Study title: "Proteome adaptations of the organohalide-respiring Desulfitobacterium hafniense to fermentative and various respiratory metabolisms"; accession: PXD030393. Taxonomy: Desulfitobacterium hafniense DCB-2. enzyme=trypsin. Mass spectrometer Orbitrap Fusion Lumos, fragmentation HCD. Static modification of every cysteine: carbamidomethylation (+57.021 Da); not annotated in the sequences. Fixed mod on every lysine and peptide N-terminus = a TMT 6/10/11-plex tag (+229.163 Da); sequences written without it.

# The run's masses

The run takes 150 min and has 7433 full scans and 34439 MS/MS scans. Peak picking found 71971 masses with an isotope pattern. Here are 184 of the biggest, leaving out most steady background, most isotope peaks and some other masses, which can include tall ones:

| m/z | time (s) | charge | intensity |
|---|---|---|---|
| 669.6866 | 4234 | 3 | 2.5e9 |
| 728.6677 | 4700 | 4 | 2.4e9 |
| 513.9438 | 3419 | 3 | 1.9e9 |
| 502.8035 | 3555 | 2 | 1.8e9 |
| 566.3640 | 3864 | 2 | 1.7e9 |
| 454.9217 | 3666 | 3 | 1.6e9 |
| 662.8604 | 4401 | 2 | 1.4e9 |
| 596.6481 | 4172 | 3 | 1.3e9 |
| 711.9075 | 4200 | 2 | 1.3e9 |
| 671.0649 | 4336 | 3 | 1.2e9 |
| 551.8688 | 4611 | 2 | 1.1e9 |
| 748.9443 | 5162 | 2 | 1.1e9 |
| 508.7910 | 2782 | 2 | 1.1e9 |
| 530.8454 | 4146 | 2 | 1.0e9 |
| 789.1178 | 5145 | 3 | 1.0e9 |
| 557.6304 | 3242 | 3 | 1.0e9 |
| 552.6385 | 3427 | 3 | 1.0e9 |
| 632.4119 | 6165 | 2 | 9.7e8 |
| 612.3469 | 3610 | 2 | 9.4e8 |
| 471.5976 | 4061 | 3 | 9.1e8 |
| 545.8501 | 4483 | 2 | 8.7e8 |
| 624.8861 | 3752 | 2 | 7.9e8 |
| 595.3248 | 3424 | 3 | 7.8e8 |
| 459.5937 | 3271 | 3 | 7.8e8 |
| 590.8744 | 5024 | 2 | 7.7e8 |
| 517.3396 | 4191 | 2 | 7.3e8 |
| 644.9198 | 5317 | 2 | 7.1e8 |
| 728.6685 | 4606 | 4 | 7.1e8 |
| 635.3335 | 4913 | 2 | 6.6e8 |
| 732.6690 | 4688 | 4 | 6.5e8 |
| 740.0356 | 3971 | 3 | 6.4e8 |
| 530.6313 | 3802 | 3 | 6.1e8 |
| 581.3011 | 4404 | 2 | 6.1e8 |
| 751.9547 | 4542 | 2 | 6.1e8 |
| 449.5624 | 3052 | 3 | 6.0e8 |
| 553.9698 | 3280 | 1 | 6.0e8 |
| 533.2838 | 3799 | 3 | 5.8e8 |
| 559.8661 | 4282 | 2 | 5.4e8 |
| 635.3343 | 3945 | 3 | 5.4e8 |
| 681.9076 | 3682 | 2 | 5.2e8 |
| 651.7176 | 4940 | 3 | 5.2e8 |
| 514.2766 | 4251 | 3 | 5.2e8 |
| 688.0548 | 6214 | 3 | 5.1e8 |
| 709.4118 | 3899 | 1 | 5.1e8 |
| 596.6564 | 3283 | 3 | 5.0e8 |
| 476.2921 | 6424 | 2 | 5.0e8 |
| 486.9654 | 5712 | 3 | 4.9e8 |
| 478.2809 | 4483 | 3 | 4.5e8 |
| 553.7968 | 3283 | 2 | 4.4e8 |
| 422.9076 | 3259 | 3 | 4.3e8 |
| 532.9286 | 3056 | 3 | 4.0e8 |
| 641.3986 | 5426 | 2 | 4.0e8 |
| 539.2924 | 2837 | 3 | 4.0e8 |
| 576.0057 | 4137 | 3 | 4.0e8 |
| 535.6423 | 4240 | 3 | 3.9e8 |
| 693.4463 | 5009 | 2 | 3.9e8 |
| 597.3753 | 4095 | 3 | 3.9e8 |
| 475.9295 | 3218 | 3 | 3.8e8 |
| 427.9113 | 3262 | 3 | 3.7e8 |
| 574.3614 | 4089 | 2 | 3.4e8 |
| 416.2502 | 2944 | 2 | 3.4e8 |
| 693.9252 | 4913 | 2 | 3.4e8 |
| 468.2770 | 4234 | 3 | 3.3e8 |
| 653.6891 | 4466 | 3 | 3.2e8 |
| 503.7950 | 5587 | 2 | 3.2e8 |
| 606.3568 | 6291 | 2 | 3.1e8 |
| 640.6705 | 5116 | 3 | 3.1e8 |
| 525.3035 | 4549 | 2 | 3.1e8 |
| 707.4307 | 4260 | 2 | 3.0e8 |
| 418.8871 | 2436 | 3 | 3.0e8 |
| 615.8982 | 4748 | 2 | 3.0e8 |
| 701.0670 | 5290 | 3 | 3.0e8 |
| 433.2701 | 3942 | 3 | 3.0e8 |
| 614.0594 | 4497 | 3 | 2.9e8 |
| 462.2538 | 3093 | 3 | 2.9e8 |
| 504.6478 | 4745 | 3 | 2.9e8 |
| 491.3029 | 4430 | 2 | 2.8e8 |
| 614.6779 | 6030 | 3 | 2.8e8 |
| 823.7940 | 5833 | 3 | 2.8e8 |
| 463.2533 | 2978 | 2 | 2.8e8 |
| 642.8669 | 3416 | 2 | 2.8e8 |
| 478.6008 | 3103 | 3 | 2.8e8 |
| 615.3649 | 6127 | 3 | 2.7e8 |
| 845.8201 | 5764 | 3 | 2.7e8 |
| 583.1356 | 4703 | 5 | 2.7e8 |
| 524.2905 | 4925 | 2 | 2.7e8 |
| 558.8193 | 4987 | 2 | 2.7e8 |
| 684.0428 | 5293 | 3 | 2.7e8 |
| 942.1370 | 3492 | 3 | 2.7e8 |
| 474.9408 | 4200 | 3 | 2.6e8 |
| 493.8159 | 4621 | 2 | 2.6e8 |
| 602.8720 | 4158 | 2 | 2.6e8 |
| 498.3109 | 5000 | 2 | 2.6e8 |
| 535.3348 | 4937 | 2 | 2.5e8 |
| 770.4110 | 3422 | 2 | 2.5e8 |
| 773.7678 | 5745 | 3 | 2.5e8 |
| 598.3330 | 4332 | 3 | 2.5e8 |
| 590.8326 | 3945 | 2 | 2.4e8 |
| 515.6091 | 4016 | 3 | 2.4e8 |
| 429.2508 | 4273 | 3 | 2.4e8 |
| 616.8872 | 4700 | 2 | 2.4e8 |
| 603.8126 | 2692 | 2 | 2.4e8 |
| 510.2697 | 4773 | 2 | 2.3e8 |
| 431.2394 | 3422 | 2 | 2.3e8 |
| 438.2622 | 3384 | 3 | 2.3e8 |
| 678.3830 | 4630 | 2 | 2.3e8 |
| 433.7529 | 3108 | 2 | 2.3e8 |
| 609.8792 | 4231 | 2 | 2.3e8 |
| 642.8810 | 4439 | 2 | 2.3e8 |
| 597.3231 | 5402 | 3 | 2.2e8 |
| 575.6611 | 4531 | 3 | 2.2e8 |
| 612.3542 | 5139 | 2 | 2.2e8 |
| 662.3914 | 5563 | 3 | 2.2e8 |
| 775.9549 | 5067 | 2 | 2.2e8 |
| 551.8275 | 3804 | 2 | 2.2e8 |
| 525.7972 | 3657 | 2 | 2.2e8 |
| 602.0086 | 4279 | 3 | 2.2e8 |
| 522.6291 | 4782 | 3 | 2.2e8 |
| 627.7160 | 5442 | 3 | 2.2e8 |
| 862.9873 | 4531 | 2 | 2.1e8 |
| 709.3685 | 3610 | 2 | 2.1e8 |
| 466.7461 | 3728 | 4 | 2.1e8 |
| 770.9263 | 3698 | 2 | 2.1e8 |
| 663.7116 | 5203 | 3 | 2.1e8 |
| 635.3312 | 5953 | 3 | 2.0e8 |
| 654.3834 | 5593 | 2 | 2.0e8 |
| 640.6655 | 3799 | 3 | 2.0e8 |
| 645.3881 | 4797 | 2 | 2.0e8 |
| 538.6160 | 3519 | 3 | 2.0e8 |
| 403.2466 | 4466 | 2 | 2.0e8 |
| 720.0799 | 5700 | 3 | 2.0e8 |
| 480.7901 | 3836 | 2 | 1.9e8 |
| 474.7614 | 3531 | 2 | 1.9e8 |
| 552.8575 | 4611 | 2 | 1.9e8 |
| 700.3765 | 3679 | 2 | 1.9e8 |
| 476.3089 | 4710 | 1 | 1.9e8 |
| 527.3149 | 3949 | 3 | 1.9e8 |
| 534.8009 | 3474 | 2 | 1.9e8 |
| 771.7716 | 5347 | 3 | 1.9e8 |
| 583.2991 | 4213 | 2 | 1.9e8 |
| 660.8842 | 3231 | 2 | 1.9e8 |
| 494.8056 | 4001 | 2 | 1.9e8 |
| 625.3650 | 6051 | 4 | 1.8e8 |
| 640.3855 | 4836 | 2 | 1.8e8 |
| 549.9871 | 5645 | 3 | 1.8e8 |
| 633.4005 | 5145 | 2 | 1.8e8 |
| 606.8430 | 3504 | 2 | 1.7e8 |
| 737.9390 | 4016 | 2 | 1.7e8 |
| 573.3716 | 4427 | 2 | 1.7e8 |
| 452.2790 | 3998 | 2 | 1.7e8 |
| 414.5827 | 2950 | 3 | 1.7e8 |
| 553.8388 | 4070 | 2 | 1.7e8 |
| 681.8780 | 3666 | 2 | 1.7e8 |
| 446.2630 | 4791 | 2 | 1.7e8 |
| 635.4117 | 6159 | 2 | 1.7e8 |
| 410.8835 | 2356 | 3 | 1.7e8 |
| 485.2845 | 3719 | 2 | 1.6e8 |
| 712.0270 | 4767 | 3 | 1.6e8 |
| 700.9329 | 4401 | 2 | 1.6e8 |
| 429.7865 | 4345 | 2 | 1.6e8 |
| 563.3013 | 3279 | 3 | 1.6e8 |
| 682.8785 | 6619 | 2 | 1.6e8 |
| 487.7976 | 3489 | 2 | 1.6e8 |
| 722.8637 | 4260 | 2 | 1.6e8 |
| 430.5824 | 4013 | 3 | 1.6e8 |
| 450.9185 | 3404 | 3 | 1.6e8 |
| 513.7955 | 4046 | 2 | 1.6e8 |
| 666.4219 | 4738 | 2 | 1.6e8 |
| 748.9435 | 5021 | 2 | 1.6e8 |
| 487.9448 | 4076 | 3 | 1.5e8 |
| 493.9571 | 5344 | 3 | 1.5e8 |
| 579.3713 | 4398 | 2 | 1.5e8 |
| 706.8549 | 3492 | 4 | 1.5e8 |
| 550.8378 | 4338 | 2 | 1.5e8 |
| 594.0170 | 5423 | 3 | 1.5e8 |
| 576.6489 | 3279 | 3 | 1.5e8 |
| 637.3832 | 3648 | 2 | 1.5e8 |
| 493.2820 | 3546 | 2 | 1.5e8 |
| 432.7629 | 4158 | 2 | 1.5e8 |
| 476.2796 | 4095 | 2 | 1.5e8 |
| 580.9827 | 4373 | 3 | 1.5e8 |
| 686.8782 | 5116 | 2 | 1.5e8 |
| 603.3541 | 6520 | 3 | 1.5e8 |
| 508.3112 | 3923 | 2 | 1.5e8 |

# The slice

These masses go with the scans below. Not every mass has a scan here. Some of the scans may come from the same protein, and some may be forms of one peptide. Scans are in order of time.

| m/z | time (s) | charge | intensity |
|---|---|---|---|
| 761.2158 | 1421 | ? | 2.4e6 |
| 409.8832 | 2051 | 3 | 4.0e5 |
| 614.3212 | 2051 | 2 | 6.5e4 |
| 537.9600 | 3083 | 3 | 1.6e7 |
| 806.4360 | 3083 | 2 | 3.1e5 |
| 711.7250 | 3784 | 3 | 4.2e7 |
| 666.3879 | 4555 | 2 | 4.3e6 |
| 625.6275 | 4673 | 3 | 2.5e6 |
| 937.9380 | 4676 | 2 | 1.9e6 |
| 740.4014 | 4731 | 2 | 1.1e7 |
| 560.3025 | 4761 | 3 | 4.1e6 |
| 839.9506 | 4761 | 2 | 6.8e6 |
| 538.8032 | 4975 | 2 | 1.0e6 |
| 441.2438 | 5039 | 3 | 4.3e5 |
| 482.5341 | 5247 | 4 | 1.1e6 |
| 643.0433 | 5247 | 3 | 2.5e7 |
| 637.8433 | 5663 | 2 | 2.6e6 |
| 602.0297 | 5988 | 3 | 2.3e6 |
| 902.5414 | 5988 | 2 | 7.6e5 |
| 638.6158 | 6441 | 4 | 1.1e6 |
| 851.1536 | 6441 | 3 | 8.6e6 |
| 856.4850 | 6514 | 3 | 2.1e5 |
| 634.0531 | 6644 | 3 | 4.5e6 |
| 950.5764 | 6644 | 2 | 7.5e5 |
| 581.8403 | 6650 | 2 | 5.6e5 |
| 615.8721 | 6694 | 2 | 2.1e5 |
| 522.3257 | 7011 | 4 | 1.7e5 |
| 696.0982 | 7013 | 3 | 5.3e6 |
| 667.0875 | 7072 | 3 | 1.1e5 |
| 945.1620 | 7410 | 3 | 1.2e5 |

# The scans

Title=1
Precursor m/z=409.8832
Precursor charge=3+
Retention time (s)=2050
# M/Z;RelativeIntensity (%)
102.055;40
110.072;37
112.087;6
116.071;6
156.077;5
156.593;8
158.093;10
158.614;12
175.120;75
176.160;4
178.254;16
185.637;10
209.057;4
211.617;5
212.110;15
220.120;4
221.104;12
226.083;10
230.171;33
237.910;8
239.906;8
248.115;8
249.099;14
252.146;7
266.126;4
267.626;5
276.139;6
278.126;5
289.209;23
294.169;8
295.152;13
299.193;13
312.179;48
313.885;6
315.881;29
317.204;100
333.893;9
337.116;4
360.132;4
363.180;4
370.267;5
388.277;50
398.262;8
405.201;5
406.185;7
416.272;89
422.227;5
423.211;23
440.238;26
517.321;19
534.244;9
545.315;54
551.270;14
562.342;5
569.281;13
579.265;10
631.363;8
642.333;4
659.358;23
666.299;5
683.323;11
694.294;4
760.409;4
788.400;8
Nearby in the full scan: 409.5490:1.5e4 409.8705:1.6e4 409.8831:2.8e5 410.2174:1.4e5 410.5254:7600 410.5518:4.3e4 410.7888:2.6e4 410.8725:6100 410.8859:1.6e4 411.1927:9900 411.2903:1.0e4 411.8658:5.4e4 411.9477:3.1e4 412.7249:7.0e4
Peptide matches:
#1 SVENQ(+0.98)QHR: confident
From: Phospho-2-dehydro-3-deoxyheptonate aldolase (Dhaf_2517, B8FUD1)
Interpreted peaks:
175.12 y1+
312.18 y2+
156.59 y2++
440.24 y3+
569.28 y4+
683.32 y5+
317.20 b1+
416.27 b2+
545.32 b3+
659.36 b4+
788.40 b5+
158.09 y1-NH3+
294.17 y2-H2O+
295.15 y2-NH3+
422.23 y3-H2O+
423.21 y3-NH3+
212.11 y3-NH3++
551.27 y4-H2O+
666.30 y5-NH3+
398.26 b2-H2O+
642.33 b4-NH3+
289.21 a1+
388.28 a2+
517.32 a3+
631.36 a4+
760.41 a5+
266.13 int(QH)
102.06 imm E
110.07 imm H
112.09 imm R-NH3
230.17 whole tag

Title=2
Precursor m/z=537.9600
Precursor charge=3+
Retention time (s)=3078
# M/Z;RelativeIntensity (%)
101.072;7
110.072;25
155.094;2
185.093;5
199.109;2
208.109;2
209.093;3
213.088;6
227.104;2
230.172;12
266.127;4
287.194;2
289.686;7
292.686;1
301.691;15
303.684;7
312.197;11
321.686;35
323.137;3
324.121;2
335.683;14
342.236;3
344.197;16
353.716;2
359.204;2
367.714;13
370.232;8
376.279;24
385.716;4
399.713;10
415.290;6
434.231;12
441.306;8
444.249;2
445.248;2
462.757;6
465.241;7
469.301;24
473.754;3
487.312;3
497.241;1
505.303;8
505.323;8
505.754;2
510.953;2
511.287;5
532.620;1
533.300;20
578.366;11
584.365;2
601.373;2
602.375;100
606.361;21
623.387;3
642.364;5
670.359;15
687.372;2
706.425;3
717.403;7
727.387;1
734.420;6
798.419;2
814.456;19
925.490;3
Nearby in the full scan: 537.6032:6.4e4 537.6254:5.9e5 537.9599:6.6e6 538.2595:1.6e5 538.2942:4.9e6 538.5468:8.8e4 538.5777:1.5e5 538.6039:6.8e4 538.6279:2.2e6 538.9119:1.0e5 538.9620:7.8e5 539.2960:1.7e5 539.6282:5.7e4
Peptide matches:
#1 GM(+15.99)VHQPDPEK: confident
From: Phospho-2-dehydro-3-deoxyheptonate aldolase (Dhaf_2517, B8FUD1)
Interpreted peaks:
376.28 y1+
505.32 y2+
602.38 y3+
301.69 y3++
717.40 y4+
359.20 y4++
814.46 y5+
287.19 b1+
434.23 b2+
533.30 b3+
670.36 b4+
335.68 b4++
798.42 b5+
399.71 b5++
505.75 b7++
487.31 y2-H2O+
584.37 y3-H2O+
292.69 y3-H2O++
925.49 y6-NH3+
462.76 y6-H2O++
370.23 b2-CH4SO+
469.30 b3-CH4SO+
606.36 b4-CH4SO+
734.42 b5-CH4SO+
497.24 b7-NH3++
505.30 a3+
642.36 a4+
185.09 int(PD-CO)
199.11 int(PE-CO)
209.09 int(PE-H2O)
213.09 int(PD)
227.10 int(PE)
266.13 int(HQ)
101.07 imm Q
110.07 imm H
230.17 whole tag

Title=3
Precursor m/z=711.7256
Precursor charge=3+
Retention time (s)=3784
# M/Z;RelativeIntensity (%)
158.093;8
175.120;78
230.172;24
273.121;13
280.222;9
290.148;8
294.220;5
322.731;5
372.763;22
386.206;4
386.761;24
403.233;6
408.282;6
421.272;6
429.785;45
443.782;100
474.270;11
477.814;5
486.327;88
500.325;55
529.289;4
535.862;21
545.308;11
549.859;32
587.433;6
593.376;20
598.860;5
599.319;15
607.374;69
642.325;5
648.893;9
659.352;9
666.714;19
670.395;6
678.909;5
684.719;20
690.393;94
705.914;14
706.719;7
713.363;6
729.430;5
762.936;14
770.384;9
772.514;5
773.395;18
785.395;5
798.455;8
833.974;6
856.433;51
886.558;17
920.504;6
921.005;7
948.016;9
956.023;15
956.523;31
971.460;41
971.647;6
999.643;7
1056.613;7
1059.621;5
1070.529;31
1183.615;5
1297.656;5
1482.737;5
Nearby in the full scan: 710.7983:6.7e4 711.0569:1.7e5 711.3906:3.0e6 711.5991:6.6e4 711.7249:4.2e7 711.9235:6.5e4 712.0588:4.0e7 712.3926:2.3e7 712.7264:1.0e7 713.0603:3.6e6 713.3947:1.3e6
Peptide matches:
#1 KGQNIVDM(+15.99)NNAAIDR: confident
From: Pyruvate:ferredoxin oxidoreductase (Dhaf_0054, B8FY18)
Interpreted peaks:
175.12 y1+
290.15 y2+
403.23 y3+
474.27 y4+
545.31 y5+
659.35 y6+
773.40 y7+
587.43 b1+
294.22 b1++
322.73 b2++
772.51 b3+
386.76 b3++
886.56 b4+
443.78 b4++
999.64 b5+
500.33 b5++
549.86 b6++
607.37 b7++
158.09 y1-NH3+
273.12 y2-NH3+
386.21 y3-NH3+
642.33 y6-NH3+
856.43 y8-CH4SO+
971.46 y9-CH4SO+
1070.53 y10-CH4SO+
1183.62 y11-CH4SO+
1297.66 y12-CH4SO+
1482.74 y14-CH4SO+
598.86 b7-NH3++
971.65 a5+
690.39 p-CH4SO+++
230.17 whole tag

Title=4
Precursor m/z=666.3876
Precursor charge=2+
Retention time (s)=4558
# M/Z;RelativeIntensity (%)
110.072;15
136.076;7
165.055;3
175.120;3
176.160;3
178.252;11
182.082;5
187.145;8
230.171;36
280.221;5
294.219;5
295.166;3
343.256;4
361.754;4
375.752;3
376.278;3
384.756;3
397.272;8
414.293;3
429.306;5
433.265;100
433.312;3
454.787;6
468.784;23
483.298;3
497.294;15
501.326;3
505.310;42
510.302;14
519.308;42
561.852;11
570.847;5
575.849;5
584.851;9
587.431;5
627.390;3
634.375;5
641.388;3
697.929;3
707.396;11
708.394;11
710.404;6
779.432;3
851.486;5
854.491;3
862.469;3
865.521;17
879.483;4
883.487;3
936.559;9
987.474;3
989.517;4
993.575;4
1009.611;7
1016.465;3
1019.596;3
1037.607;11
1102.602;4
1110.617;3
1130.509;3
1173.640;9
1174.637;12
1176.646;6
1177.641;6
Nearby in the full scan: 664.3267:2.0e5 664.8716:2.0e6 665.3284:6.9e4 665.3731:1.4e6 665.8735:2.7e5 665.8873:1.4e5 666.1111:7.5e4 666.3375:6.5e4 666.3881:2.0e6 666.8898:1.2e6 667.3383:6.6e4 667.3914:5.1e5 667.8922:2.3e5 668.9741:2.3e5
Peptide matches:
#1 LASYKYE: leaning
From: Pyruvate:ferredoxin oxidoreductase (Dhaf_0054, B8FY18), if the peptide is right
Interpreted peaks:
989.52 y6+
343.26 b1+
414.29 b2+
501.33 b3+
136.08 imm Y
230.17 whole tag

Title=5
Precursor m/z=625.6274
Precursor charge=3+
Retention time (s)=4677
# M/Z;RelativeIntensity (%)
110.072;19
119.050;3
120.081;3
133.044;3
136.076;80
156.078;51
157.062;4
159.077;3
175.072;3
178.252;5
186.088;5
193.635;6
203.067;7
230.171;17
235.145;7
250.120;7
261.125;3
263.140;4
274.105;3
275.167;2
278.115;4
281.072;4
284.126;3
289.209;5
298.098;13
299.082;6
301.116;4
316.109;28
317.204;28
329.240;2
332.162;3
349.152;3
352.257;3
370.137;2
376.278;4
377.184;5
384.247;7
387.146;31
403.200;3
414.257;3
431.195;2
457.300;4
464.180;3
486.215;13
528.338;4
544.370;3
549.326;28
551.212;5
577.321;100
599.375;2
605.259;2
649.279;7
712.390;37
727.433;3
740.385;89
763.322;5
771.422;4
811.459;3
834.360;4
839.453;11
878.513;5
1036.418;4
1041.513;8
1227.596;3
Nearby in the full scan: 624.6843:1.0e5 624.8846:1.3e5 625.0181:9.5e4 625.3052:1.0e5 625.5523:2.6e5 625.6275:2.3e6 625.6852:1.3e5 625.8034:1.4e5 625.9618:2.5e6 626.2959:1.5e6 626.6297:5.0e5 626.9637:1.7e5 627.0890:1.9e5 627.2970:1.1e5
Peptide matches:
#1 SPYYVSDANYVACH: confident
From: Pyruvate:ferredoxin oxidoreductase (Dhaf_0054, B8FY18)
Interpreted peaks:
156.08 y1+
316.11 y2+
387.15 y3+
486.22 y4+
649.28 y5+
763.32 y6+
834.36 y7+
1036.42 y9+
317.20 b1+
414.26 b2+
577.32 b3+
740.39 b4+
839.45 b5+
1041.51 b7+
298.10 y2-H2O+
289.21 a1+
549.33 a3+
712.39 a4+
811.46 a5+
175.07 int(SD-CO)
186.09 int(AN)
203.07 int(SD)
235.15 int(YV-CO)
250.12 int(NY-CO)
261.13 int(PY)
263.14 int(YV)
274.11 int(SDA)
278.12 int(NY)
301.12 int(DAN)
349.15 int(ANY)
377.18 int(NYV)
464.18 int(DANY)
110.07 imm H
133.04 imm C(cam)
136.08 imm Y
230.17 whole tag

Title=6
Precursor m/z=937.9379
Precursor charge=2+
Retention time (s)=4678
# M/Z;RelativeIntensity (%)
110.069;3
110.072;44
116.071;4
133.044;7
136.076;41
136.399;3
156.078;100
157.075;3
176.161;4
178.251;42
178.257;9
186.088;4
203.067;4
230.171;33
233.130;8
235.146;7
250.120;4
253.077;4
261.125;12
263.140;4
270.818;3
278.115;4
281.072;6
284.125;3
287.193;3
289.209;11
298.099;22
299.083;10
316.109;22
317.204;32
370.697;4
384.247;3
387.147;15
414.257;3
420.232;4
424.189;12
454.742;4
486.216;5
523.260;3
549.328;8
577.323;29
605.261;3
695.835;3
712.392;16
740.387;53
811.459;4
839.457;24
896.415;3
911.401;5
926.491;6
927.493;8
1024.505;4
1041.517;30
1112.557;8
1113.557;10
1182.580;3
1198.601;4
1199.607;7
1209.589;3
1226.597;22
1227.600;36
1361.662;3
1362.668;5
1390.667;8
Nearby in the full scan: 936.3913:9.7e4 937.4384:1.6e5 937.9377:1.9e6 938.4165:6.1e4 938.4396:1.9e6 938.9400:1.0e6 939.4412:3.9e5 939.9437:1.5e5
Same neutral mass as scan 5, at another charge and at about the same time. Shared peaks include that scan's b3+, b4+, b5+, b7+, y1+, y2+, y3+ and y4+.
Peptide matches:
#1 SPYYVSDANYVACH: confident
From: Pyruvate:ferredoxin oxidoreductase (Dhaf_0054, B8FY18)
Interpreted peaks:
156.08 y1+
316.11 y2+
387.15 y3+
486.22 y4+
317.20 b1+
414.26 b2+
577.32 b3+
740.39 b4+
839.46 b5+
926.49 b6+
1041.52 b7+
1112.56 b8+
1226.60 b9+
298.10 y2-H2O+
289.21 a1+
549.33 a3+
712.39 a4+
811.46 a5+
1198.60 a9+
186.09 int(AN)
203.07 int(SD)
233.13 int(PY-CO)
235.15 int(YV-CO)
250.12 int(NY-CO)
261.13 int(PY)
263.14 int(YV)
278.12 int(NY)
424.19 int(PYY)
523.26 int(PYYV)
110.07 imm H
133.04 imm C(cam)
136.08 imm Y
230.17 whole tag
1113.56 b8+ iso1

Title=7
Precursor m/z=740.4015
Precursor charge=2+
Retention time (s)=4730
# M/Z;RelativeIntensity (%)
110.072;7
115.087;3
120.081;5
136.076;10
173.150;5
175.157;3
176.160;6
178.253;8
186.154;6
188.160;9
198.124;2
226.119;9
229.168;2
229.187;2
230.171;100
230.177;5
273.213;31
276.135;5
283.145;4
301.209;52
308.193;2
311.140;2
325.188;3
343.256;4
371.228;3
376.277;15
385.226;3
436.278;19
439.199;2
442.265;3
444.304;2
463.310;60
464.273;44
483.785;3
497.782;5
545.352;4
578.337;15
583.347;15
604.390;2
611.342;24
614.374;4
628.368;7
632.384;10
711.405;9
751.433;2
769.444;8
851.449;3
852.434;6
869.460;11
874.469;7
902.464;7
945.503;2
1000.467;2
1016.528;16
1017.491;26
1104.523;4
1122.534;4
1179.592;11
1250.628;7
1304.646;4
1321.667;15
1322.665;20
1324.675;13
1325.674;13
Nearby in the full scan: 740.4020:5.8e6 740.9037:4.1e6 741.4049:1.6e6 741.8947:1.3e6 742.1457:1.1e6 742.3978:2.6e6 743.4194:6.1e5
Peptide matches:
#1 AYFQYDSK: confident
From: Pyruvate:ferredoxin oxidoreductase (Dhaf_0054, B8FY18)
Interpreted peaks:
376.28 y1+
463.31 y2+
578.34 y3+
869.46 y5+
1016.53 y6+
1179.59 y7+
301.21 b1+
464.27 b2+
611.34 b3+
902.46 b5+
1017.49 b6+
1104.52 b7+
851.45 y5-H2O+
852.43 y5-NH3+
1000.47 b6-NH3+
273.21 a1+
436.28 a2+
583.35 a3+
874.47 a5+
276.14 int(FQ)
283.15 int(YF-CO)
311.14 int(YF)
439.20 int(YFQ)
120.08 imm F
136.08 imm Y
230.17 whole tag

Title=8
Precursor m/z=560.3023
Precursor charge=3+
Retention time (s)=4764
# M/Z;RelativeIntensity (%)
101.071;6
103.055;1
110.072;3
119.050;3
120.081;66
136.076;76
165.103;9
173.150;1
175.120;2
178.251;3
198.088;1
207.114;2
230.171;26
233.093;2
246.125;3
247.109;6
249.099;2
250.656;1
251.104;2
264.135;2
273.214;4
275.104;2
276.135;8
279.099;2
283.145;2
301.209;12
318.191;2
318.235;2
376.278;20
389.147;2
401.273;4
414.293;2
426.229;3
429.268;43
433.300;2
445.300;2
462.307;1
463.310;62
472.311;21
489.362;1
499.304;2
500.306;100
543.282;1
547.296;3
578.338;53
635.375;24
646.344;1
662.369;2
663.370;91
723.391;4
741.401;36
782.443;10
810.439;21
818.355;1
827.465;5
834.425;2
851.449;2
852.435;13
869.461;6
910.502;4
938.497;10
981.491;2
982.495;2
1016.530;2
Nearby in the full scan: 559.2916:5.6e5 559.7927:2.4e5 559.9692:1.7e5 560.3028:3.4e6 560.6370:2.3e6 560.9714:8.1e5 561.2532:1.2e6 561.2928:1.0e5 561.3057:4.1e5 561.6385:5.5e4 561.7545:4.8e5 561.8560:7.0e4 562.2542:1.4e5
Compared with scan 7, the neutral mass is about 199.10 Da heavier. The peaks in common include scan 7's b1+, y1+, y2+, y3+, y5+ and y6+. Moved by the same mass: that scan's b2+ to 663.37 (b4+ here), b3+ to 810.44 (b5+ here).
Peptide matches:
#1 AQAYFQYDSK: confident
From: Pyruvate:ferredoxin oxidoreductase (Dhaf_0054, B8FY18)
Interpreted peaks:
376.28 y1+
463.31 y2+
578.34 y3+
741.40 y4+
869.46 y5+
1016.53 y6+
301.21 b1+
429.27 b2+
500.31 b3+
663.37 b4+
810.44 b5+
938.50 b6+
445.30 y2-H2O+
723.39 y4-H2O+
851.45 y5-H2O+
852.44 y5-NH3+
426.23 y5-H2O++
646.34 b4-NH3+
273.21 a1+
401.27 a2+
472.31 a3+
635.38 a4+
782.44 a5+
910.50 a6+
251.10 int(YD-CO)
276.14 int(FQ)
279.10 int(YD)
101.07 imm Q
120.08 imm F
136.08 imm Y
230.17 whole tag

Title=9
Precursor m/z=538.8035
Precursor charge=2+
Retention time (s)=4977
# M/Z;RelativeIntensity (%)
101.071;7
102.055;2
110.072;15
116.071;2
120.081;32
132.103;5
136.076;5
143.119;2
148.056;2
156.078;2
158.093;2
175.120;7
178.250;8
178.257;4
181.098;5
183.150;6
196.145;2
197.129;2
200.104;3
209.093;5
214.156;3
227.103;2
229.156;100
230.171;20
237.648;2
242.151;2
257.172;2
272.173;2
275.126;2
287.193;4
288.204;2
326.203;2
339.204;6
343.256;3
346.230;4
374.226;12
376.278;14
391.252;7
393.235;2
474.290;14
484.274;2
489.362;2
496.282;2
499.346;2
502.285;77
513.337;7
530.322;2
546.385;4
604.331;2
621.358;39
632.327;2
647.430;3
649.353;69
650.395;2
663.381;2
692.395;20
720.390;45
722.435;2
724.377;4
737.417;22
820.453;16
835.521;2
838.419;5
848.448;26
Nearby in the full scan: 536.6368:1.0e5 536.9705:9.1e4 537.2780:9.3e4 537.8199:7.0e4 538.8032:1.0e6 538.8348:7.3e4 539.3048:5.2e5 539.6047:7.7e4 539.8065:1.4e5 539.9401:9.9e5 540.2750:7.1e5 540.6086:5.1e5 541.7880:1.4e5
Peptide matches:
#1 GSQFAQPL: confident
From: Pyruvate:ferredoxin oxidoreductase (Dhaf_0054, B8FY18)
Interpreted peaks:
132.10 y1+
229.16 y2+
287.19 b1+
374.23 b2+
502.29 b3+
649.35 b4+
720.39 b5+
848.45 b6+
339.20 y3-H2O+
484.27 b3-H2O+
632.33 b4-NH3+
346.23 a2+
474.29 a3+
621.36 a4+
692.40 a5+
820.45 a6+
200.10 int(AQ)
101.07 imm Q
120.08 imm F
230.17 whole tag

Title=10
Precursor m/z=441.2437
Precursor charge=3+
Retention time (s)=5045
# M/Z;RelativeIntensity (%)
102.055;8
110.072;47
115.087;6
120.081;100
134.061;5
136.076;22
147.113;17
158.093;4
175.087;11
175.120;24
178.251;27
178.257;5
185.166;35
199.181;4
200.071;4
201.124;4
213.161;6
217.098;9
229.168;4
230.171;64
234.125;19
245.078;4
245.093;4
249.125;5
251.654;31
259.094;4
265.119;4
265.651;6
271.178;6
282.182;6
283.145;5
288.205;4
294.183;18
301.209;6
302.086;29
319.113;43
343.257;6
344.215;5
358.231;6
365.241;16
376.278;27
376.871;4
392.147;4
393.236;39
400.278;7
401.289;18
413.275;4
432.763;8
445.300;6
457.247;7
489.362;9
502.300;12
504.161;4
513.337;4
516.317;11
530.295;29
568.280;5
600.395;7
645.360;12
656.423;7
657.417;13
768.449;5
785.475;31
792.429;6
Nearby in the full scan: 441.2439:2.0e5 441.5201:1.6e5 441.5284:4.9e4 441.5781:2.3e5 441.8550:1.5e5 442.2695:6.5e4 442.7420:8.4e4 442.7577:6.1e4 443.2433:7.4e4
Peptide matches:
#1 YHFEDLIR: confident
From: Phospho-2-dehydro-3-deoxyheptonate aldolase (Dhaf_2517, B8FUD1)
Interpreted peaks:
175.12 y1+
288.21 y2+
401.29 y3+
516.32 y4+
645.36 y5+
792.43 y6+
393.24 b1+
530.30 b2+
265.65 b2++
158.09 y1-NH3+
271.18 y2-NH3+
365.24 a1+
502.30 a2+
392.15 int(FED)
102.06 imm E
110.07 imm H
120.08 imm F
136.08 imm Y
230.17 whole tag

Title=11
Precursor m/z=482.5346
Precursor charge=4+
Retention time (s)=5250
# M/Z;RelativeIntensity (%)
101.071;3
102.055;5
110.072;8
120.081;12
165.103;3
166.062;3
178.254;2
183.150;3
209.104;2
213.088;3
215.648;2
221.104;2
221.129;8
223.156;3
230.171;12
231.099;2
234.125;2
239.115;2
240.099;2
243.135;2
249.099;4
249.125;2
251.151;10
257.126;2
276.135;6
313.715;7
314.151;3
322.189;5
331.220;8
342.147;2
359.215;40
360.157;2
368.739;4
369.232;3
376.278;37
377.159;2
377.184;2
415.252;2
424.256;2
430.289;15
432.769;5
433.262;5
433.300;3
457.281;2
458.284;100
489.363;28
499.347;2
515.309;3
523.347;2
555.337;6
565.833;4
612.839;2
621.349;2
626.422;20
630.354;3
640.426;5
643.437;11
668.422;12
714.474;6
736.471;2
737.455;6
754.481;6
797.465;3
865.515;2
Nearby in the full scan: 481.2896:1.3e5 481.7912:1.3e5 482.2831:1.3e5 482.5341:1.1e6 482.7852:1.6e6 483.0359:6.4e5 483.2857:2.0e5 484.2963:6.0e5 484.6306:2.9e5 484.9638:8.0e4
Peptide matches:
#1 EVPLETFQQHIK: confident
From: Lipolytic protein G-D-S-L family (Dhaf_4411, B8FVL4)
Interpreted peaks:
376.28 y1+
489.36 y2+
626.42 y3+
313.72 y3++
754.48 y4+
515.31 y6++
565.83 y7++
630.35 y8++
359.22 b1+
458.28 b2+
555.34 b3+
668.42 b4+
797.47 b5+
736.47 y4-H2O+
737.46 y4-NH3+
369.23 y4-NH3++
865.52 y5-NH3+
433.26 y5-NH3++
621.35 y8-H2O++
331.22 a1+
430.29 a2+
640.43 a4+
213.09 int(ET-H2O)
221.13 int(TF-CO)
223.16 int(HI-CO)
231.10 int(ET)
243.14 int(LE)
249.13 int(TF)
251.15 int(HI)
257.13 int(QQ)
276.14 int(FQ)
377.18 int(TFQ)
101.07 imm Q
102.06 imm E
110.07 imm H
120.08 imm F
230.17 whole tag

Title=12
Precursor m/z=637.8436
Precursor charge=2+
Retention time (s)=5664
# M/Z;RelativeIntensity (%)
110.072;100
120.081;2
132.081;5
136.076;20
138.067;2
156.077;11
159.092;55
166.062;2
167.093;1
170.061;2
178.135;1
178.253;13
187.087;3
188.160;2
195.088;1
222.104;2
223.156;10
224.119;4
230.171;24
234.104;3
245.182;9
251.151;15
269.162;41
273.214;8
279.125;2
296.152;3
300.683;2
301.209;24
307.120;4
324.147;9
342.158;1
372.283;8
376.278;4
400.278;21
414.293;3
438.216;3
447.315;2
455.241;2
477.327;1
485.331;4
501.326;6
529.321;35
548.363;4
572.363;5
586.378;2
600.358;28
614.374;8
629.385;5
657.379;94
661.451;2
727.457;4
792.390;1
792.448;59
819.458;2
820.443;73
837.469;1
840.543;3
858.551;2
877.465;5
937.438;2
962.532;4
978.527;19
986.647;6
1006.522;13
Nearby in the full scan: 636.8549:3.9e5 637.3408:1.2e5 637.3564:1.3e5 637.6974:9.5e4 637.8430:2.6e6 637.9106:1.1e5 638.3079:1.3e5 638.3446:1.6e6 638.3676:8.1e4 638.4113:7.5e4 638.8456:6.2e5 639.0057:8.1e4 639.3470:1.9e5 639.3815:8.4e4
Peptide matches:
#1 AVEAGYWHL: confident
From: Pyruvate:ferredoxin oxidoreductase (Dhaf_0054, B8FY18)
Interpreted peaks:
269.16 y2+
455.24 y3+
301.21 b1+
400.28 b2+
529.32 b3+
600.36 b4+
657.38 b5+
820.44 b6+
1006.52 b7+
251.15 y2-H2O+
273.21 a1+
372.28 a2+
501.33 a3+
572.36 a4+
629.39 a5+
792.45 a6+
978.53 a7+
296.15 int(WH-CO)
324.15 int(WH)
110.07 imm H
136.08 imm Y
159.09 imm W
230.17 whole tag

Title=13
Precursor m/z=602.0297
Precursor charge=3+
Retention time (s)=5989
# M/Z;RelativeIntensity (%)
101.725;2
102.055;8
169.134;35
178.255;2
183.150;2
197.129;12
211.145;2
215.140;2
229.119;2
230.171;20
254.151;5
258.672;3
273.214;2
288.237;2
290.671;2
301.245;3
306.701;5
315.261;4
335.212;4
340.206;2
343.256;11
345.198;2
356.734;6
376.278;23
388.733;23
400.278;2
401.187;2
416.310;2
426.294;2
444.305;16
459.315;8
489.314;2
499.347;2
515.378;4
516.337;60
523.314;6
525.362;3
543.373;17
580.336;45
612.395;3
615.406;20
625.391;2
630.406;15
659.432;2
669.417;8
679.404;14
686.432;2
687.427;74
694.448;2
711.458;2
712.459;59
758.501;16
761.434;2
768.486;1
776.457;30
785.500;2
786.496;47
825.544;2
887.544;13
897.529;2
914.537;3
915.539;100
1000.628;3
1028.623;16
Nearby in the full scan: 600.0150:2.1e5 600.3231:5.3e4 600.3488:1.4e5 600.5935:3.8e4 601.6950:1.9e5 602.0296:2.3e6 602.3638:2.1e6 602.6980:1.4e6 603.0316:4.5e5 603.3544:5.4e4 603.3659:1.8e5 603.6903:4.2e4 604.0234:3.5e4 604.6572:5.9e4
Peptide matches:
#1 LTVSGVELPVGM(+15.99)K: confident
From: Phospho-2-dehydro-3-deoxyheptonate aldolase (Dhaf_2517, B8FUD1)
Interpreted peaks:
376.28 y1+
523.31 y2+
580.34 y3+
290.67 y3++
679.40 y4+
340.21 y4++
776.46 y5+
388.73 y5++
343.26 b1+
444.31 b2+
543.37 b3+
630.41 b4+
687.43 b5+
786.50 b6+
915.54 b7+
1028.62 b8+
459.32 y2-CH4SO+
516.34 y3-CH4SO+
258.67 y3-CH4SO++
615.41 y4-CH4SO+
712.46 y5-CH4SO+
356.73 y5-CH4SO++
825.54 y6-CH4SO+
426.29 b2-H2O+
525.36 b3-H2O+
612.40 b4-H2O+
669.42 b5-H2O+
768.49 b6-H2O+
897.53 b7-H2O+
315.26 a1+
416.31 a2+
515.38 a3+
659.43 a5+
758.50 a6+
887.54 a7+
1000.63 a8+
169.13 int(PV-CO)
183.15 int(LP-CO)
197.13 int(PV)
211.15 int(LP)
229.12 int(VE)
254.15 int(PVG)
401.19 int(PVGM(+15.99))
102.06 imm E
230.17 whole tag

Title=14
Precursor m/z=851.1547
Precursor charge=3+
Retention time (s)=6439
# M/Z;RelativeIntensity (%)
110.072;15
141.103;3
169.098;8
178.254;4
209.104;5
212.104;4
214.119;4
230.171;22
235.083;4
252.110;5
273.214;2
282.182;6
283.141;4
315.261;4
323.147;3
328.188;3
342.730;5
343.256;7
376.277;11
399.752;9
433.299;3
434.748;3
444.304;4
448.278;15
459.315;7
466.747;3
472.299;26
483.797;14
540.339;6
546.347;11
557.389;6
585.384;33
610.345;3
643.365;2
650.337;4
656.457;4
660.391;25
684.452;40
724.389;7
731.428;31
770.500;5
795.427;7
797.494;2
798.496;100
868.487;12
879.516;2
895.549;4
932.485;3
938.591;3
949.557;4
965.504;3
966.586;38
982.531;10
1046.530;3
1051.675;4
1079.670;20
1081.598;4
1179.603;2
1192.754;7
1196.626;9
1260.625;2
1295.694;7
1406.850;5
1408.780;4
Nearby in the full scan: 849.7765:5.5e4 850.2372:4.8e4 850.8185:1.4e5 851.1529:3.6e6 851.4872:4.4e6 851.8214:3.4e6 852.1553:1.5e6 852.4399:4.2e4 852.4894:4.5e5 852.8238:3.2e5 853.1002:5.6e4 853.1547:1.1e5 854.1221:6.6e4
Peptide matches:
#1 LELVNPAIIVDVNHANSM(+15.99)K: confident
From: Phospho-2-dehydro-3-deoxyheptonate aldolase (Dhaf_2517, B8FUD1)
Interpreted peaks:
376.28 y1+
610.35 y3+
724.39 y4+
795.43 y5+
932.49 y6+
466.75 y6++
1046.53 y7+
1260.63 y9+
343.26 b1+
472.30 b2+
585.38 b3+
684.45 b4+
798.50 b5+
895.55 b6+
966.59 b7+
1079.67 b8+
1192.75 b9+
1406.85 b11+
459.32 y2-CH4SO+
546.35 y3-CH4SO+
660.39 y4-CH4SO+
731.43 y5-CH4SO+
868.49 y6-CH4SO+
434.75 y6-CH4SO++
982.53 y7-CH4SO+
1081.60 y8-CH4SO+
1196.63 y9-CH4SO+
1295.69 y10-CH4SO+
1408.78 y11-CH4SO+
949.56 b7-NH3+
315.26 a1+
444.30 a2+
557.39 a3+
656.46 a4+
770.50 a5+
938.59 a7+
1051.68 a8+
141.10 int(PA-CO)
169.10 int(PA)
209.10 int(HA)
212.10 int(NP)
214.12 int(VN)
252.11 int(NH)
282.18 int(PAI)
283.14 int(NPA)
323.15 int(NHA)
328.19 int(IVD)
110.07 imm H
230.17 whole tag

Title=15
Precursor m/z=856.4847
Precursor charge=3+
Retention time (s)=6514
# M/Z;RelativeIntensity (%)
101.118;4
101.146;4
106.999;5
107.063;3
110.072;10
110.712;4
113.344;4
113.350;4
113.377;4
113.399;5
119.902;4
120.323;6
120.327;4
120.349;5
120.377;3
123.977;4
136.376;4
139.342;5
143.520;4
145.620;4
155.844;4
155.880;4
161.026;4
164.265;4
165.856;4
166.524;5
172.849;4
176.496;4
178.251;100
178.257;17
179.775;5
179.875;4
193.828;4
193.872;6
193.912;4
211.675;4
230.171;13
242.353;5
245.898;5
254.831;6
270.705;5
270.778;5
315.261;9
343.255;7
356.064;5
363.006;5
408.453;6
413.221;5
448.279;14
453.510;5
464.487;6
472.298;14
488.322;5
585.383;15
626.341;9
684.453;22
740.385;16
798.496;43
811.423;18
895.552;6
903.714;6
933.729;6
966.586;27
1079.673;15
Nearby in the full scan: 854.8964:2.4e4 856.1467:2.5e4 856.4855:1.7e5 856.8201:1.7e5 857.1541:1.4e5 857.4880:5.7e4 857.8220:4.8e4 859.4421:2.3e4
Against scan 14, this peptide measures about 15.99 Da heavier. Recurring here: scan 14's b1+, b2+, b3+, b4+, b5+, b6+, b7+ and b8+. Moved by the same mass: that scan's y3+ to 626.34, y4+ to 740.39, y5+ to 811.42.
Peptide matches:
#1 LELVNPAIIVDVNHANSM(+31.99)K: fairly confident
From: Phospho-2-dehydro-3-deoxyheptonate aldolase (Dhaf_2517, B8FUD1)
Interpreted peaks:
626.34 y3+
740.39 y4+
811.42 y5+
343.26 b1+
472.30 b2+
585.38 b3+
684.45 b4+
798.50 b5+
895.55 b6+
966.59 b7+
1079.67 b8+
315.26 a1+
110.07 imm H
230.17 whole tag

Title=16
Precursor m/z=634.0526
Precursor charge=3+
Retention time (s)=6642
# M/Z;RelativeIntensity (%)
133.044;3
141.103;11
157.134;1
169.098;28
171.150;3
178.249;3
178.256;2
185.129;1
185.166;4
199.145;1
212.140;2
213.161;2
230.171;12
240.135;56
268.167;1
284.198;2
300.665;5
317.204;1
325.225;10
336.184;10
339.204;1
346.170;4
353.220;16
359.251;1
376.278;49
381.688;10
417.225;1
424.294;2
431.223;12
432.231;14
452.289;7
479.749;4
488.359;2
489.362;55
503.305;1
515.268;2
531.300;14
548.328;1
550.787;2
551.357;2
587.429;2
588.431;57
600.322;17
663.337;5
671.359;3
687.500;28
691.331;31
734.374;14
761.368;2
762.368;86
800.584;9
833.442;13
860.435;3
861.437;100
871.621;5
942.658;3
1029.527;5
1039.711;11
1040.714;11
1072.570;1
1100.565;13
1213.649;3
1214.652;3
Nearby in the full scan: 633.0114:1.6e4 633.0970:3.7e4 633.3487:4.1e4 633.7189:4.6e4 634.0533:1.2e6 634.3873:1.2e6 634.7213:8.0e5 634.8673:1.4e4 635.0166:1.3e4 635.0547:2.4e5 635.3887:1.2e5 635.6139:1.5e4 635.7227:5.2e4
Peptide matches:
#1 SDVCAVPAALVVLK: confident
From: Chorismate synthase (aroC, B8FQ92)
Interpreted peaks:
376.28 y1+
489.36 y2+
588.43 y3+
687.50 y4+
800.58 y5+
871.62 y6+
942.66 y7+
1039.71 y8+
317.20 b1+
432.23 b2+
531.30 b3+
691.33 b4+
762.37 b5+
861.44 b6+
1029.53 b8+
1100.57 b9+
1213.65 b10+
359.25 y1-NH3+
503.31 a3+
663.34 a4+
734.37 a5+
833.44 a6+
1072.57 a9+
141.10 int(PA-CO)
157.13 int(AL-CO)
169.10 int(PA)
171.15 int(VV-CO)
185.13 int(AL)
185.17 int(LV-CO)
199.15 int(VV)
213.16 int(LV)
240.14 int(PAA)
268.17 int(AVP)
284.20 int(ALV)
339.20 int(AVPA)
353.22 int(PAAL)
452.29 int(PAALV)
551.36 int(PAALVV)
133.04 imm C(cam)
230.17 whole tag
1040.71 y8+ iso1
1214.65 b10+ iso1

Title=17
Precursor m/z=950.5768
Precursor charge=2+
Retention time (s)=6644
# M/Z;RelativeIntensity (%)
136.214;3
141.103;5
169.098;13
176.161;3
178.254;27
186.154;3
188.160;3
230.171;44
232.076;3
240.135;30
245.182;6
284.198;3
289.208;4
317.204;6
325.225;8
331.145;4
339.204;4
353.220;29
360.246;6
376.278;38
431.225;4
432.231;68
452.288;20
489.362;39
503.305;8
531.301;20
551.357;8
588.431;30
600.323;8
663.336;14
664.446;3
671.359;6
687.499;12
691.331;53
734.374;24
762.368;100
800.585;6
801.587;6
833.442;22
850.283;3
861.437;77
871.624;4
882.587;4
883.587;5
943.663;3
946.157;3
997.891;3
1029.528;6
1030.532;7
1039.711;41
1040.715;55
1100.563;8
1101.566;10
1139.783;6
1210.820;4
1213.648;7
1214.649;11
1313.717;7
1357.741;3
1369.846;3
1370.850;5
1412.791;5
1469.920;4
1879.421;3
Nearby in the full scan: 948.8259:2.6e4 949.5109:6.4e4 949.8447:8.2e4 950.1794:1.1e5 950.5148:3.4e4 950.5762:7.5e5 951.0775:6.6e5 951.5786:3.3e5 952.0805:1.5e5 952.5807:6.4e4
Same neutral mass as scan 16, at another charge and at about the same time. Recurring here: scan 16's b10+, y1+, y2+, y3+, y4+, y5+, y6+ and y8+.
Peptide matches:
#1 SDVCAVPAALVVLK: confident
From: Chorismate synthase (aroC, B8FQ92)
Interpreted peaks:
376.28 y1+
489.36 y2+
588.43 y3+
687.50 y4+
800.59 y5+
871.62 y6+
1039.71 y8+
1369.85 y11+
317.20 b1+
432.23 b2+
531.30 b3+
691.33 b4+
762.37 b5+
861.44 b6+
1029.53 b8+
1100.56 b9+
1213.65 b10+
289.21 a1+
503.31 a3+
663.34 a4+
734.37 a5+
833.44 a6+
141.10 int(PA-CO)
169.10 int(PA)
232.08 int(CA)
240.14 int(PAA)
284.20 int(ALV)
331.15 int(VCA)
339.20 int(AVPA)
353.22 int(PAAL)
452.29 int(PAALV)
551.36 int(PAALVV)
230.17 whole tag
1030.53 b8+ iso1
1101.57 b9+ iso1
1370.85 y11+ iso1

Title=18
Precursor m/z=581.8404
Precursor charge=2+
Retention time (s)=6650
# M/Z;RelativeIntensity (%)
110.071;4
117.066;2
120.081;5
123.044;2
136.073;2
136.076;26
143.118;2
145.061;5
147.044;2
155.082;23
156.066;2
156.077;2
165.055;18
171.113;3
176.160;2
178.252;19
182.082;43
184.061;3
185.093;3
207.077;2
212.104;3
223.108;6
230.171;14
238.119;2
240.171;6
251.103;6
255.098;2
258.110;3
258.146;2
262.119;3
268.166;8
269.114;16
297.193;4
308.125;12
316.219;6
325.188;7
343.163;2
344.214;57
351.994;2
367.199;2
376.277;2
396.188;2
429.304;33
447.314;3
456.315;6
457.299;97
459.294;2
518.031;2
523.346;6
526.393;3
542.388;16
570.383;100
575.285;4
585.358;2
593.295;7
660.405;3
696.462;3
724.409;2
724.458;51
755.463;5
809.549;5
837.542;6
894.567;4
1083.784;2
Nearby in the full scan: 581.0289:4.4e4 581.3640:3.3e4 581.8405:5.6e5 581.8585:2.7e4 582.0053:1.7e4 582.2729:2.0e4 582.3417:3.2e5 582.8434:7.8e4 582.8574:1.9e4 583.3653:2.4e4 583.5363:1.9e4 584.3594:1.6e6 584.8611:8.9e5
Peptide matches:
#1 NLLPGLGSY: confident
From: Chorismate synthase (aroC, B8FQ92)
Interpreted peaks:
182.08 y1+
269.11 y2+
593.30 y6+
344.21 b1+
457.30 b2+
570.38 b3+
724.46 b5+
837.54 b6+
894.57 b7+
251.10 y2-H2O+
308.13 y3-H2O+
575.29 y6-H2O+
316.22 a1+
429.30 a2+
542.39 a3+
696.46 a5+
809.55 a6+
117.07 int(GS-CO)
143.12 int(GL-CO)
145.06 int(GS)
155.08 int(PG)
171.11 int(GL)
258.15 int(LGS)
268.17 int(LPG)
325.19 int(PGLG)
136.08 imm Y
230.17 whole tag

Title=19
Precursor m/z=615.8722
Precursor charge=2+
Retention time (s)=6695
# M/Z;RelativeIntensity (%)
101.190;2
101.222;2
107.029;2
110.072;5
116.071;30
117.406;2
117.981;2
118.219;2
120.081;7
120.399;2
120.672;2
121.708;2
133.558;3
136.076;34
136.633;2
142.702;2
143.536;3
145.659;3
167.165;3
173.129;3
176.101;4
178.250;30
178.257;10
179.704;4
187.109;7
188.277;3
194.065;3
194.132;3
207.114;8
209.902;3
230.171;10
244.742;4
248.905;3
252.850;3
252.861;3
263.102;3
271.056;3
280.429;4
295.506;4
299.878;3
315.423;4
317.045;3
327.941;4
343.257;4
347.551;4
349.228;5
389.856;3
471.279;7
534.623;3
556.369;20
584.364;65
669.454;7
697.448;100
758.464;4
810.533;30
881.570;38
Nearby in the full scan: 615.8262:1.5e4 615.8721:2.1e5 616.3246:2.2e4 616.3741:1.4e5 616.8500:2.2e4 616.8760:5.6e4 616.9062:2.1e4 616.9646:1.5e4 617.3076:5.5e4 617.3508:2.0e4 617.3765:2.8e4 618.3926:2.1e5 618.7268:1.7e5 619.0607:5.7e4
Peptide matches:
#1 GPSIIIAYAP: confident
From: Pyruvate:ferredoxin oxidoreductase (Dhaf_0054, B8FY18)
Interpreted peaks:
116.07 y1+
187.11 y2+
471.28 b3+
584.36 b4+
697.45 b5+
810.53 b6+
881.57 b7+
556.37 a4+
669.45 a5+
136.08 imm Y
230.17 whole tag

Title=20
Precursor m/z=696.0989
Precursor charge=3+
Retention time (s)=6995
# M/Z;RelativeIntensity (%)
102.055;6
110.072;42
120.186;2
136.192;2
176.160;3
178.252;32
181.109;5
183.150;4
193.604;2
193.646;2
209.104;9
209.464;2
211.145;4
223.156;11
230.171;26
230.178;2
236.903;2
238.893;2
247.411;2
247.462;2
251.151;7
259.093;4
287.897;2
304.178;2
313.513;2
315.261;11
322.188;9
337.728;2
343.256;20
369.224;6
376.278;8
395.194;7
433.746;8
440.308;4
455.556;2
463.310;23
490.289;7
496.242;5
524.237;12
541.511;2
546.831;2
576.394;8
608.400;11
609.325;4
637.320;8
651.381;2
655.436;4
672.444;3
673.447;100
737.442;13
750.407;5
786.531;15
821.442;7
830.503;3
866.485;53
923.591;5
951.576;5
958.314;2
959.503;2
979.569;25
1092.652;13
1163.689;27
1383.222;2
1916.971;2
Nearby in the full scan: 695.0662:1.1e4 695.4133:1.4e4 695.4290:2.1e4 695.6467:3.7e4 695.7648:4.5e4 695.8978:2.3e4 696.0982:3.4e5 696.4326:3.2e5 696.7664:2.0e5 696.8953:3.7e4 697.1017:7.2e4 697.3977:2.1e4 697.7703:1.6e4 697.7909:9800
Peptide matches:
#1 LPPAEEIIAHLPLSK: confident
From: Phospho-2-dehydro-3-deoxyheptonate aldolase (Dhaf_2517, B8FUD1)
Interpreted peaks:
376.28 y1+
463.31 y2+
576.39 y3+
673.45 y4+
786.53 y5+
923.59 y6+
343.26 b1+
440.31 b2+
608.40 b4+
737.44 b5+
866.49 b6+
979.57 b7+
1092.65 b8+
1163.69 b9+
223.16 y2-H2O++
655.44 y4-H2O+
315.26 a1+
951.58 a7+
181.11 int(AH-CO)
183.15 int(LP-CO)
209.10 int(AH)
211.15 int(LP)
251.15 int(HL)
259.09 int(EE)
322.19 int(IAH)
395.19 int(PPAE)
524.24 int(PPAEE)
637.32 int(PPAEEI)
102.06 imm E
110.07 imm H
230.17 whole tag

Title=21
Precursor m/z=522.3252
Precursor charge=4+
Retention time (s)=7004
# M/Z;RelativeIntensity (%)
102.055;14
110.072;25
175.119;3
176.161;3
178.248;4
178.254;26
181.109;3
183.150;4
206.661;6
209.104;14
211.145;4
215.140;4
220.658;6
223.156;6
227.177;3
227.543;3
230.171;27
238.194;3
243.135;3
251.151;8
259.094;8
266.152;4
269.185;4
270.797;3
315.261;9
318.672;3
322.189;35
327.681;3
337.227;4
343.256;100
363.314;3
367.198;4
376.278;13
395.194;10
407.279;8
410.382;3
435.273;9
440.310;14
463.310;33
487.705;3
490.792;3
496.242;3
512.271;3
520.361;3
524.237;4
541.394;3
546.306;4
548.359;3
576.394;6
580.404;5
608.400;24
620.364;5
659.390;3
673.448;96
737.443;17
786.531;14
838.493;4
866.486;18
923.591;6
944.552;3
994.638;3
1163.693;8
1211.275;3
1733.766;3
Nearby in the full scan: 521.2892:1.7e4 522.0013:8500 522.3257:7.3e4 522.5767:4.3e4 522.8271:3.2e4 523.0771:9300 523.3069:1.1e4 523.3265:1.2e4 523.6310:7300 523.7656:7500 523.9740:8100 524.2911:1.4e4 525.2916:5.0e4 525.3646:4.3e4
The same neutral mass as scan 20, at another charge and at about the same time. Shared peaks include that scan's b6+, b9+, y1+, y2+, y3+, y4+, y5+ and y6+.
Peptide matches:
#1 LPPAEEIIAHLPLSK: confident
From: Phospho-2-dehydro-3-deoxyheptonate aldolase (Dhaf_2517, B8FUD1)
Interpreted peaks:
376.28 y1+
463.31 y2+
576.39 y3+
673.45 y4+
337.23 y4++
786.53 y5+
923.59 y6+
994.64 y7+
343.26 b1+
440.31 b2+
608.40 b4+
737.44 b5+
866.49 b6+
1163.69 b9+
223.16 y2-H2O++
315.26 a1+
580.40 a4+
838.49 a6+
181.11 int(AH-CO)
183.15 int(LP-CO)
209.10 int(AH)
211.15 int(LP)
215.14 int(EI-CO)
227.18 int(II)
243.14 int(EI)
251.15 int(HL)
259.09 int(EE)
266.15 int(PPA)
322.19 int(IAH)
395.19 int(PPAE)
435.27 int(IIAH)
524.24 int(PPAEE)
102.06 imm E
110.07 imm H
230.17 whole tag

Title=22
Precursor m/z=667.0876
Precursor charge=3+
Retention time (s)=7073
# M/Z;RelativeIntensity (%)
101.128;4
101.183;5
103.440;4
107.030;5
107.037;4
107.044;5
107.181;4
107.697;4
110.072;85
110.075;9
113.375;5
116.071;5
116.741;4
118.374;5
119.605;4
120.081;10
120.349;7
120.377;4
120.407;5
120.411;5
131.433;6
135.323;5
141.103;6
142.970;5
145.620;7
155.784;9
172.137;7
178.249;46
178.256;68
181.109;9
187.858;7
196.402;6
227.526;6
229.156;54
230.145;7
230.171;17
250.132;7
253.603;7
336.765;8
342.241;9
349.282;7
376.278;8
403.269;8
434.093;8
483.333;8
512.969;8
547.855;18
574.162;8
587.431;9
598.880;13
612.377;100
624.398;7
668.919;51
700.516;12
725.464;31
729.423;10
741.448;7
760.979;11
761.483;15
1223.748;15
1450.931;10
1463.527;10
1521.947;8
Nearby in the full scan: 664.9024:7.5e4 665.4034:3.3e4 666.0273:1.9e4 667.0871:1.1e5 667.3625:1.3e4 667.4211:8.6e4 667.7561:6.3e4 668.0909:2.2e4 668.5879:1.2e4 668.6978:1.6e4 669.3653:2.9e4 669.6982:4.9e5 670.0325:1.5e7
Peptide matches:
#1 KLPPAEEIIAHLPL: confident
From: Phospho-2-dehydro-3-deoxyheptonate aldolase (Dhaf_2517, B8FUD1)
Interpreted peaks:
229.16 y2+
342.24 y3+
587.43 b1+
700.52 b2+
483.33 b5++
547.86 b6++
1223.75 b7+
612.38 b7++
668.92 b8++
725.46 b9++
760.98 b10++
110.07 imm H
230.17 whole tag
761.48 b10++ iso1

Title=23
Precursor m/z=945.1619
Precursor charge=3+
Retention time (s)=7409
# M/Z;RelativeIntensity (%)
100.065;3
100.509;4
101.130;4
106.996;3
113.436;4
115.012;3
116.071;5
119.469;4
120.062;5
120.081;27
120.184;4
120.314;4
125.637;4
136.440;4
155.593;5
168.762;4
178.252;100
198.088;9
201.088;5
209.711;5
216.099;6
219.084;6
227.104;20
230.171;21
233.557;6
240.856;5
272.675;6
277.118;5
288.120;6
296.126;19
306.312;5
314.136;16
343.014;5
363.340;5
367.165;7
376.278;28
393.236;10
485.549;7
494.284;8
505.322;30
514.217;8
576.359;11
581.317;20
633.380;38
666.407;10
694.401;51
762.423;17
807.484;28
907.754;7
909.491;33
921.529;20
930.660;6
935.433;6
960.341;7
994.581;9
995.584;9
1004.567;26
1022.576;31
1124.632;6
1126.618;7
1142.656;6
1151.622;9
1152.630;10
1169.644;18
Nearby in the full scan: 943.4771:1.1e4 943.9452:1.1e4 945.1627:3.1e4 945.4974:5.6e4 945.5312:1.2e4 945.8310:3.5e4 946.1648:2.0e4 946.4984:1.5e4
Peptide matches:
#1 YTSLINTFPESAEELFEGAEK: confident
From: Pyruvate:ferredoxin oxidoreductase (Dhaf_0054, B8FY18)
Interpreted peaks:
376.28 y1+
505.32 y2+
576.36 y3+
633.38 y4+
762.42 y5+
909.49 y6+
1151.62 y8+
393.24 b1+
494.28 b2+
581.32 b3+
694.40 b4+
807.48 b5+
921.53 b6+
1022.58 b7+
1169.64 b8+
1004.57 b7-H2O+
666.41 a4+
994.58 a7+
198.09 int(NT-H2O)
201.09 int(AE)
216.10 int(NT)
227.10 int(PE)
277.12 int(FE)
288.12 int(ESA)
296.13 int(PES-H2O)
314.14 int(PES)
514.22 int(PESAE)
120.08 imm F
230.17 whole tag
995.58 a7+ iso1
1152.63 y8+ iso1

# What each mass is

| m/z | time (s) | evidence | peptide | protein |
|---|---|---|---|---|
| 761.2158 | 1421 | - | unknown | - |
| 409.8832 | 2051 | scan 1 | SVENQ(+0.98)QHR | Phospho-2-dehydro-3-deoxyheptonate aldolase (B8FUD1) |
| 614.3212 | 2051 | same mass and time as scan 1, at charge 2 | SVENQ(+0.98)QHR | Phospho-2-dehydro-3-deoxyheptonate aldolase (B8FUD1) |
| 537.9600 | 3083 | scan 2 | GM(+15.99)VHQPDPEK | Phospho-2-dehydro-3-deoxyheptonate aldolase (B8FUD1) |
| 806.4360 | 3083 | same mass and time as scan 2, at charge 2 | GM(+15.99)VHQPDPEK | Phospho-2-dehydro-3-deoxyheptonate aldolase (B8FUD1) |
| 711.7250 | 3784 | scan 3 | KGQNIVDM(+15.99)NNAAIDR | Pyruvate:ferredoxin oxidoreductase (B8FY18) |
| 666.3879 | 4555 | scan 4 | LASYKYE (uncertain) | Pyruvate:ferredoxin oxidoreductase (B8FY18), if the peptide is right |
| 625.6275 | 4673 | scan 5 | SPYYVSDANYVACH | Pyruvate:ferredoxin oxidoreductase (B8FY18) |
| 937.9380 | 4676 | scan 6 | SPYYVSDANYVACH | Pyruvate:ferredoxin oxidoreductase (B8FY18) |
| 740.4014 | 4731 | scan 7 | AYFQYDSK | Pyruvate:ferredoxin oxidoreductase (B8FY18) |
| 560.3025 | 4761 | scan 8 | AQAYFQYDSK | Pyruvate:ferredoxin oxidoreductase (B8FY18) |
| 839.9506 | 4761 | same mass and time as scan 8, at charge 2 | AQAYFQYDSK | Pyruvate:ferredoxin oxidoreductase (B8FY18) |
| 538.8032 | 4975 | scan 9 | GSQFAQPL | Pyruvate:ferredoxin oxidoreductase (B8FY18) |
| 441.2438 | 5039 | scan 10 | YHFEDLIR | Phospho-2-dehydro-3-deoxyheptonate aldolase (B8FUD1) |
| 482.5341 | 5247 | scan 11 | EVPLETFQQHIK | Lipolytic protein G-D-S-L family (B8FVL4) |
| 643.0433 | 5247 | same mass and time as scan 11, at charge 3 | EVPLETFQQHIK | Lipolytic protein G-D-S-L family (B8FVL4) |
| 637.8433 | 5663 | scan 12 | AVEAGYWHL | Pyruvate:ferredoxin oxidoreductase (B8FY18) |
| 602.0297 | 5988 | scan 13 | LTVSGVELPVGM(+15.99)K | Phospho-2-dehydro-3-deoxyheptonate aldolase (B8FUD1) |
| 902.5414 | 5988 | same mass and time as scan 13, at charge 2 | LTVSGVELPVGM(+15.99)K | Phospho-2-dehydro-3-deoxyheptonate aldolase (B8FUD1) |
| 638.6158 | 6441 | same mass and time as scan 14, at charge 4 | LELVNPAIIVDVNHANSM(+15.99)K | Phospho-2-dehydro-3-deoxyheptonate aldolase (B8FUD1) |
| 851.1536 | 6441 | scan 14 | LELVNPAIIVDVNHANSM(+15.99)K | Phospho-2-dehydro-3-deoxyheptonate aldolase (B8FUD1) |
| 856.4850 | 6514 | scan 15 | LELVNPAIIVDVNHANSM(+31.99)K | Phospho-2-dehydro-3-deoxyheptonate aldolase (B8FUD1) |
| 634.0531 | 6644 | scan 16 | SDVCAVPAALVVLK | aroC |
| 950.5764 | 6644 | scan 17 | SDVCAVPAALVVLK | aroC |
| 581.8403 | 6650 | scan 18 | NLLPGLGSY | aroC |
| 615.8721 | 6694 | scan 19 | GPSIIIAYAP | Pyruvate:ferredoxin oxidoreductase (B8FY18) |
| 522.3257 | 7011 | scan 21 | LPPAEEIIAHLPLSK | Phospho-2-dehydro-3-deoxyheptonate aldolase (B8FUD1) |
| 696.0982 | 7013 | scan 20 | LPPAEEIIAHLPLSK | Phospho-2-dehydro-3-deoxyheptonate aldolase (B8FUD1) |
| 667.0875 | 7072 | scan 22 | KLPPAEEIIAHLPL | Phospho-2-dehydro-3-deoxyheptonate aldolase (B8FUD1) |
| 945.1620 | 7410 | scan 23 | YTSLINTFPESAEELFEGAEK | Pyruvate:ferredoxin oxidoreductase (B8FY18) |

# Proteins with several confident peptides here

- Scans 1, 2, 10, 13, 14, 15, 20, 21 and 22: 7 peptides of Phospho-2-dehydro-3-deoxyheptonate aldolase (Dhaf_2517, B8FUD1). These scans cover residues 8-23, 100-109, 161-181, 237-244 and 252-270 of its 342 residues.
- Scans 3, 5, 6, 7, 8, 9, 12, 19 and 23: 8 peptides of Pyruvate:ferredoxin oxidoreductase (Dhaf_0054, B8FY18). These scans cover residues 447-456, 475-488, 591-605, 800-807, 1065-1074, 1094-1102 and 1138-1158 of its 1176 residues. Scan 4 may belong here too.
- Scans 16, 17 and 18: 2 peptides of Chorismate synthase (aroC, B8FQ92). These scans cover residues 218-226 and 332-345 of its 382 residues.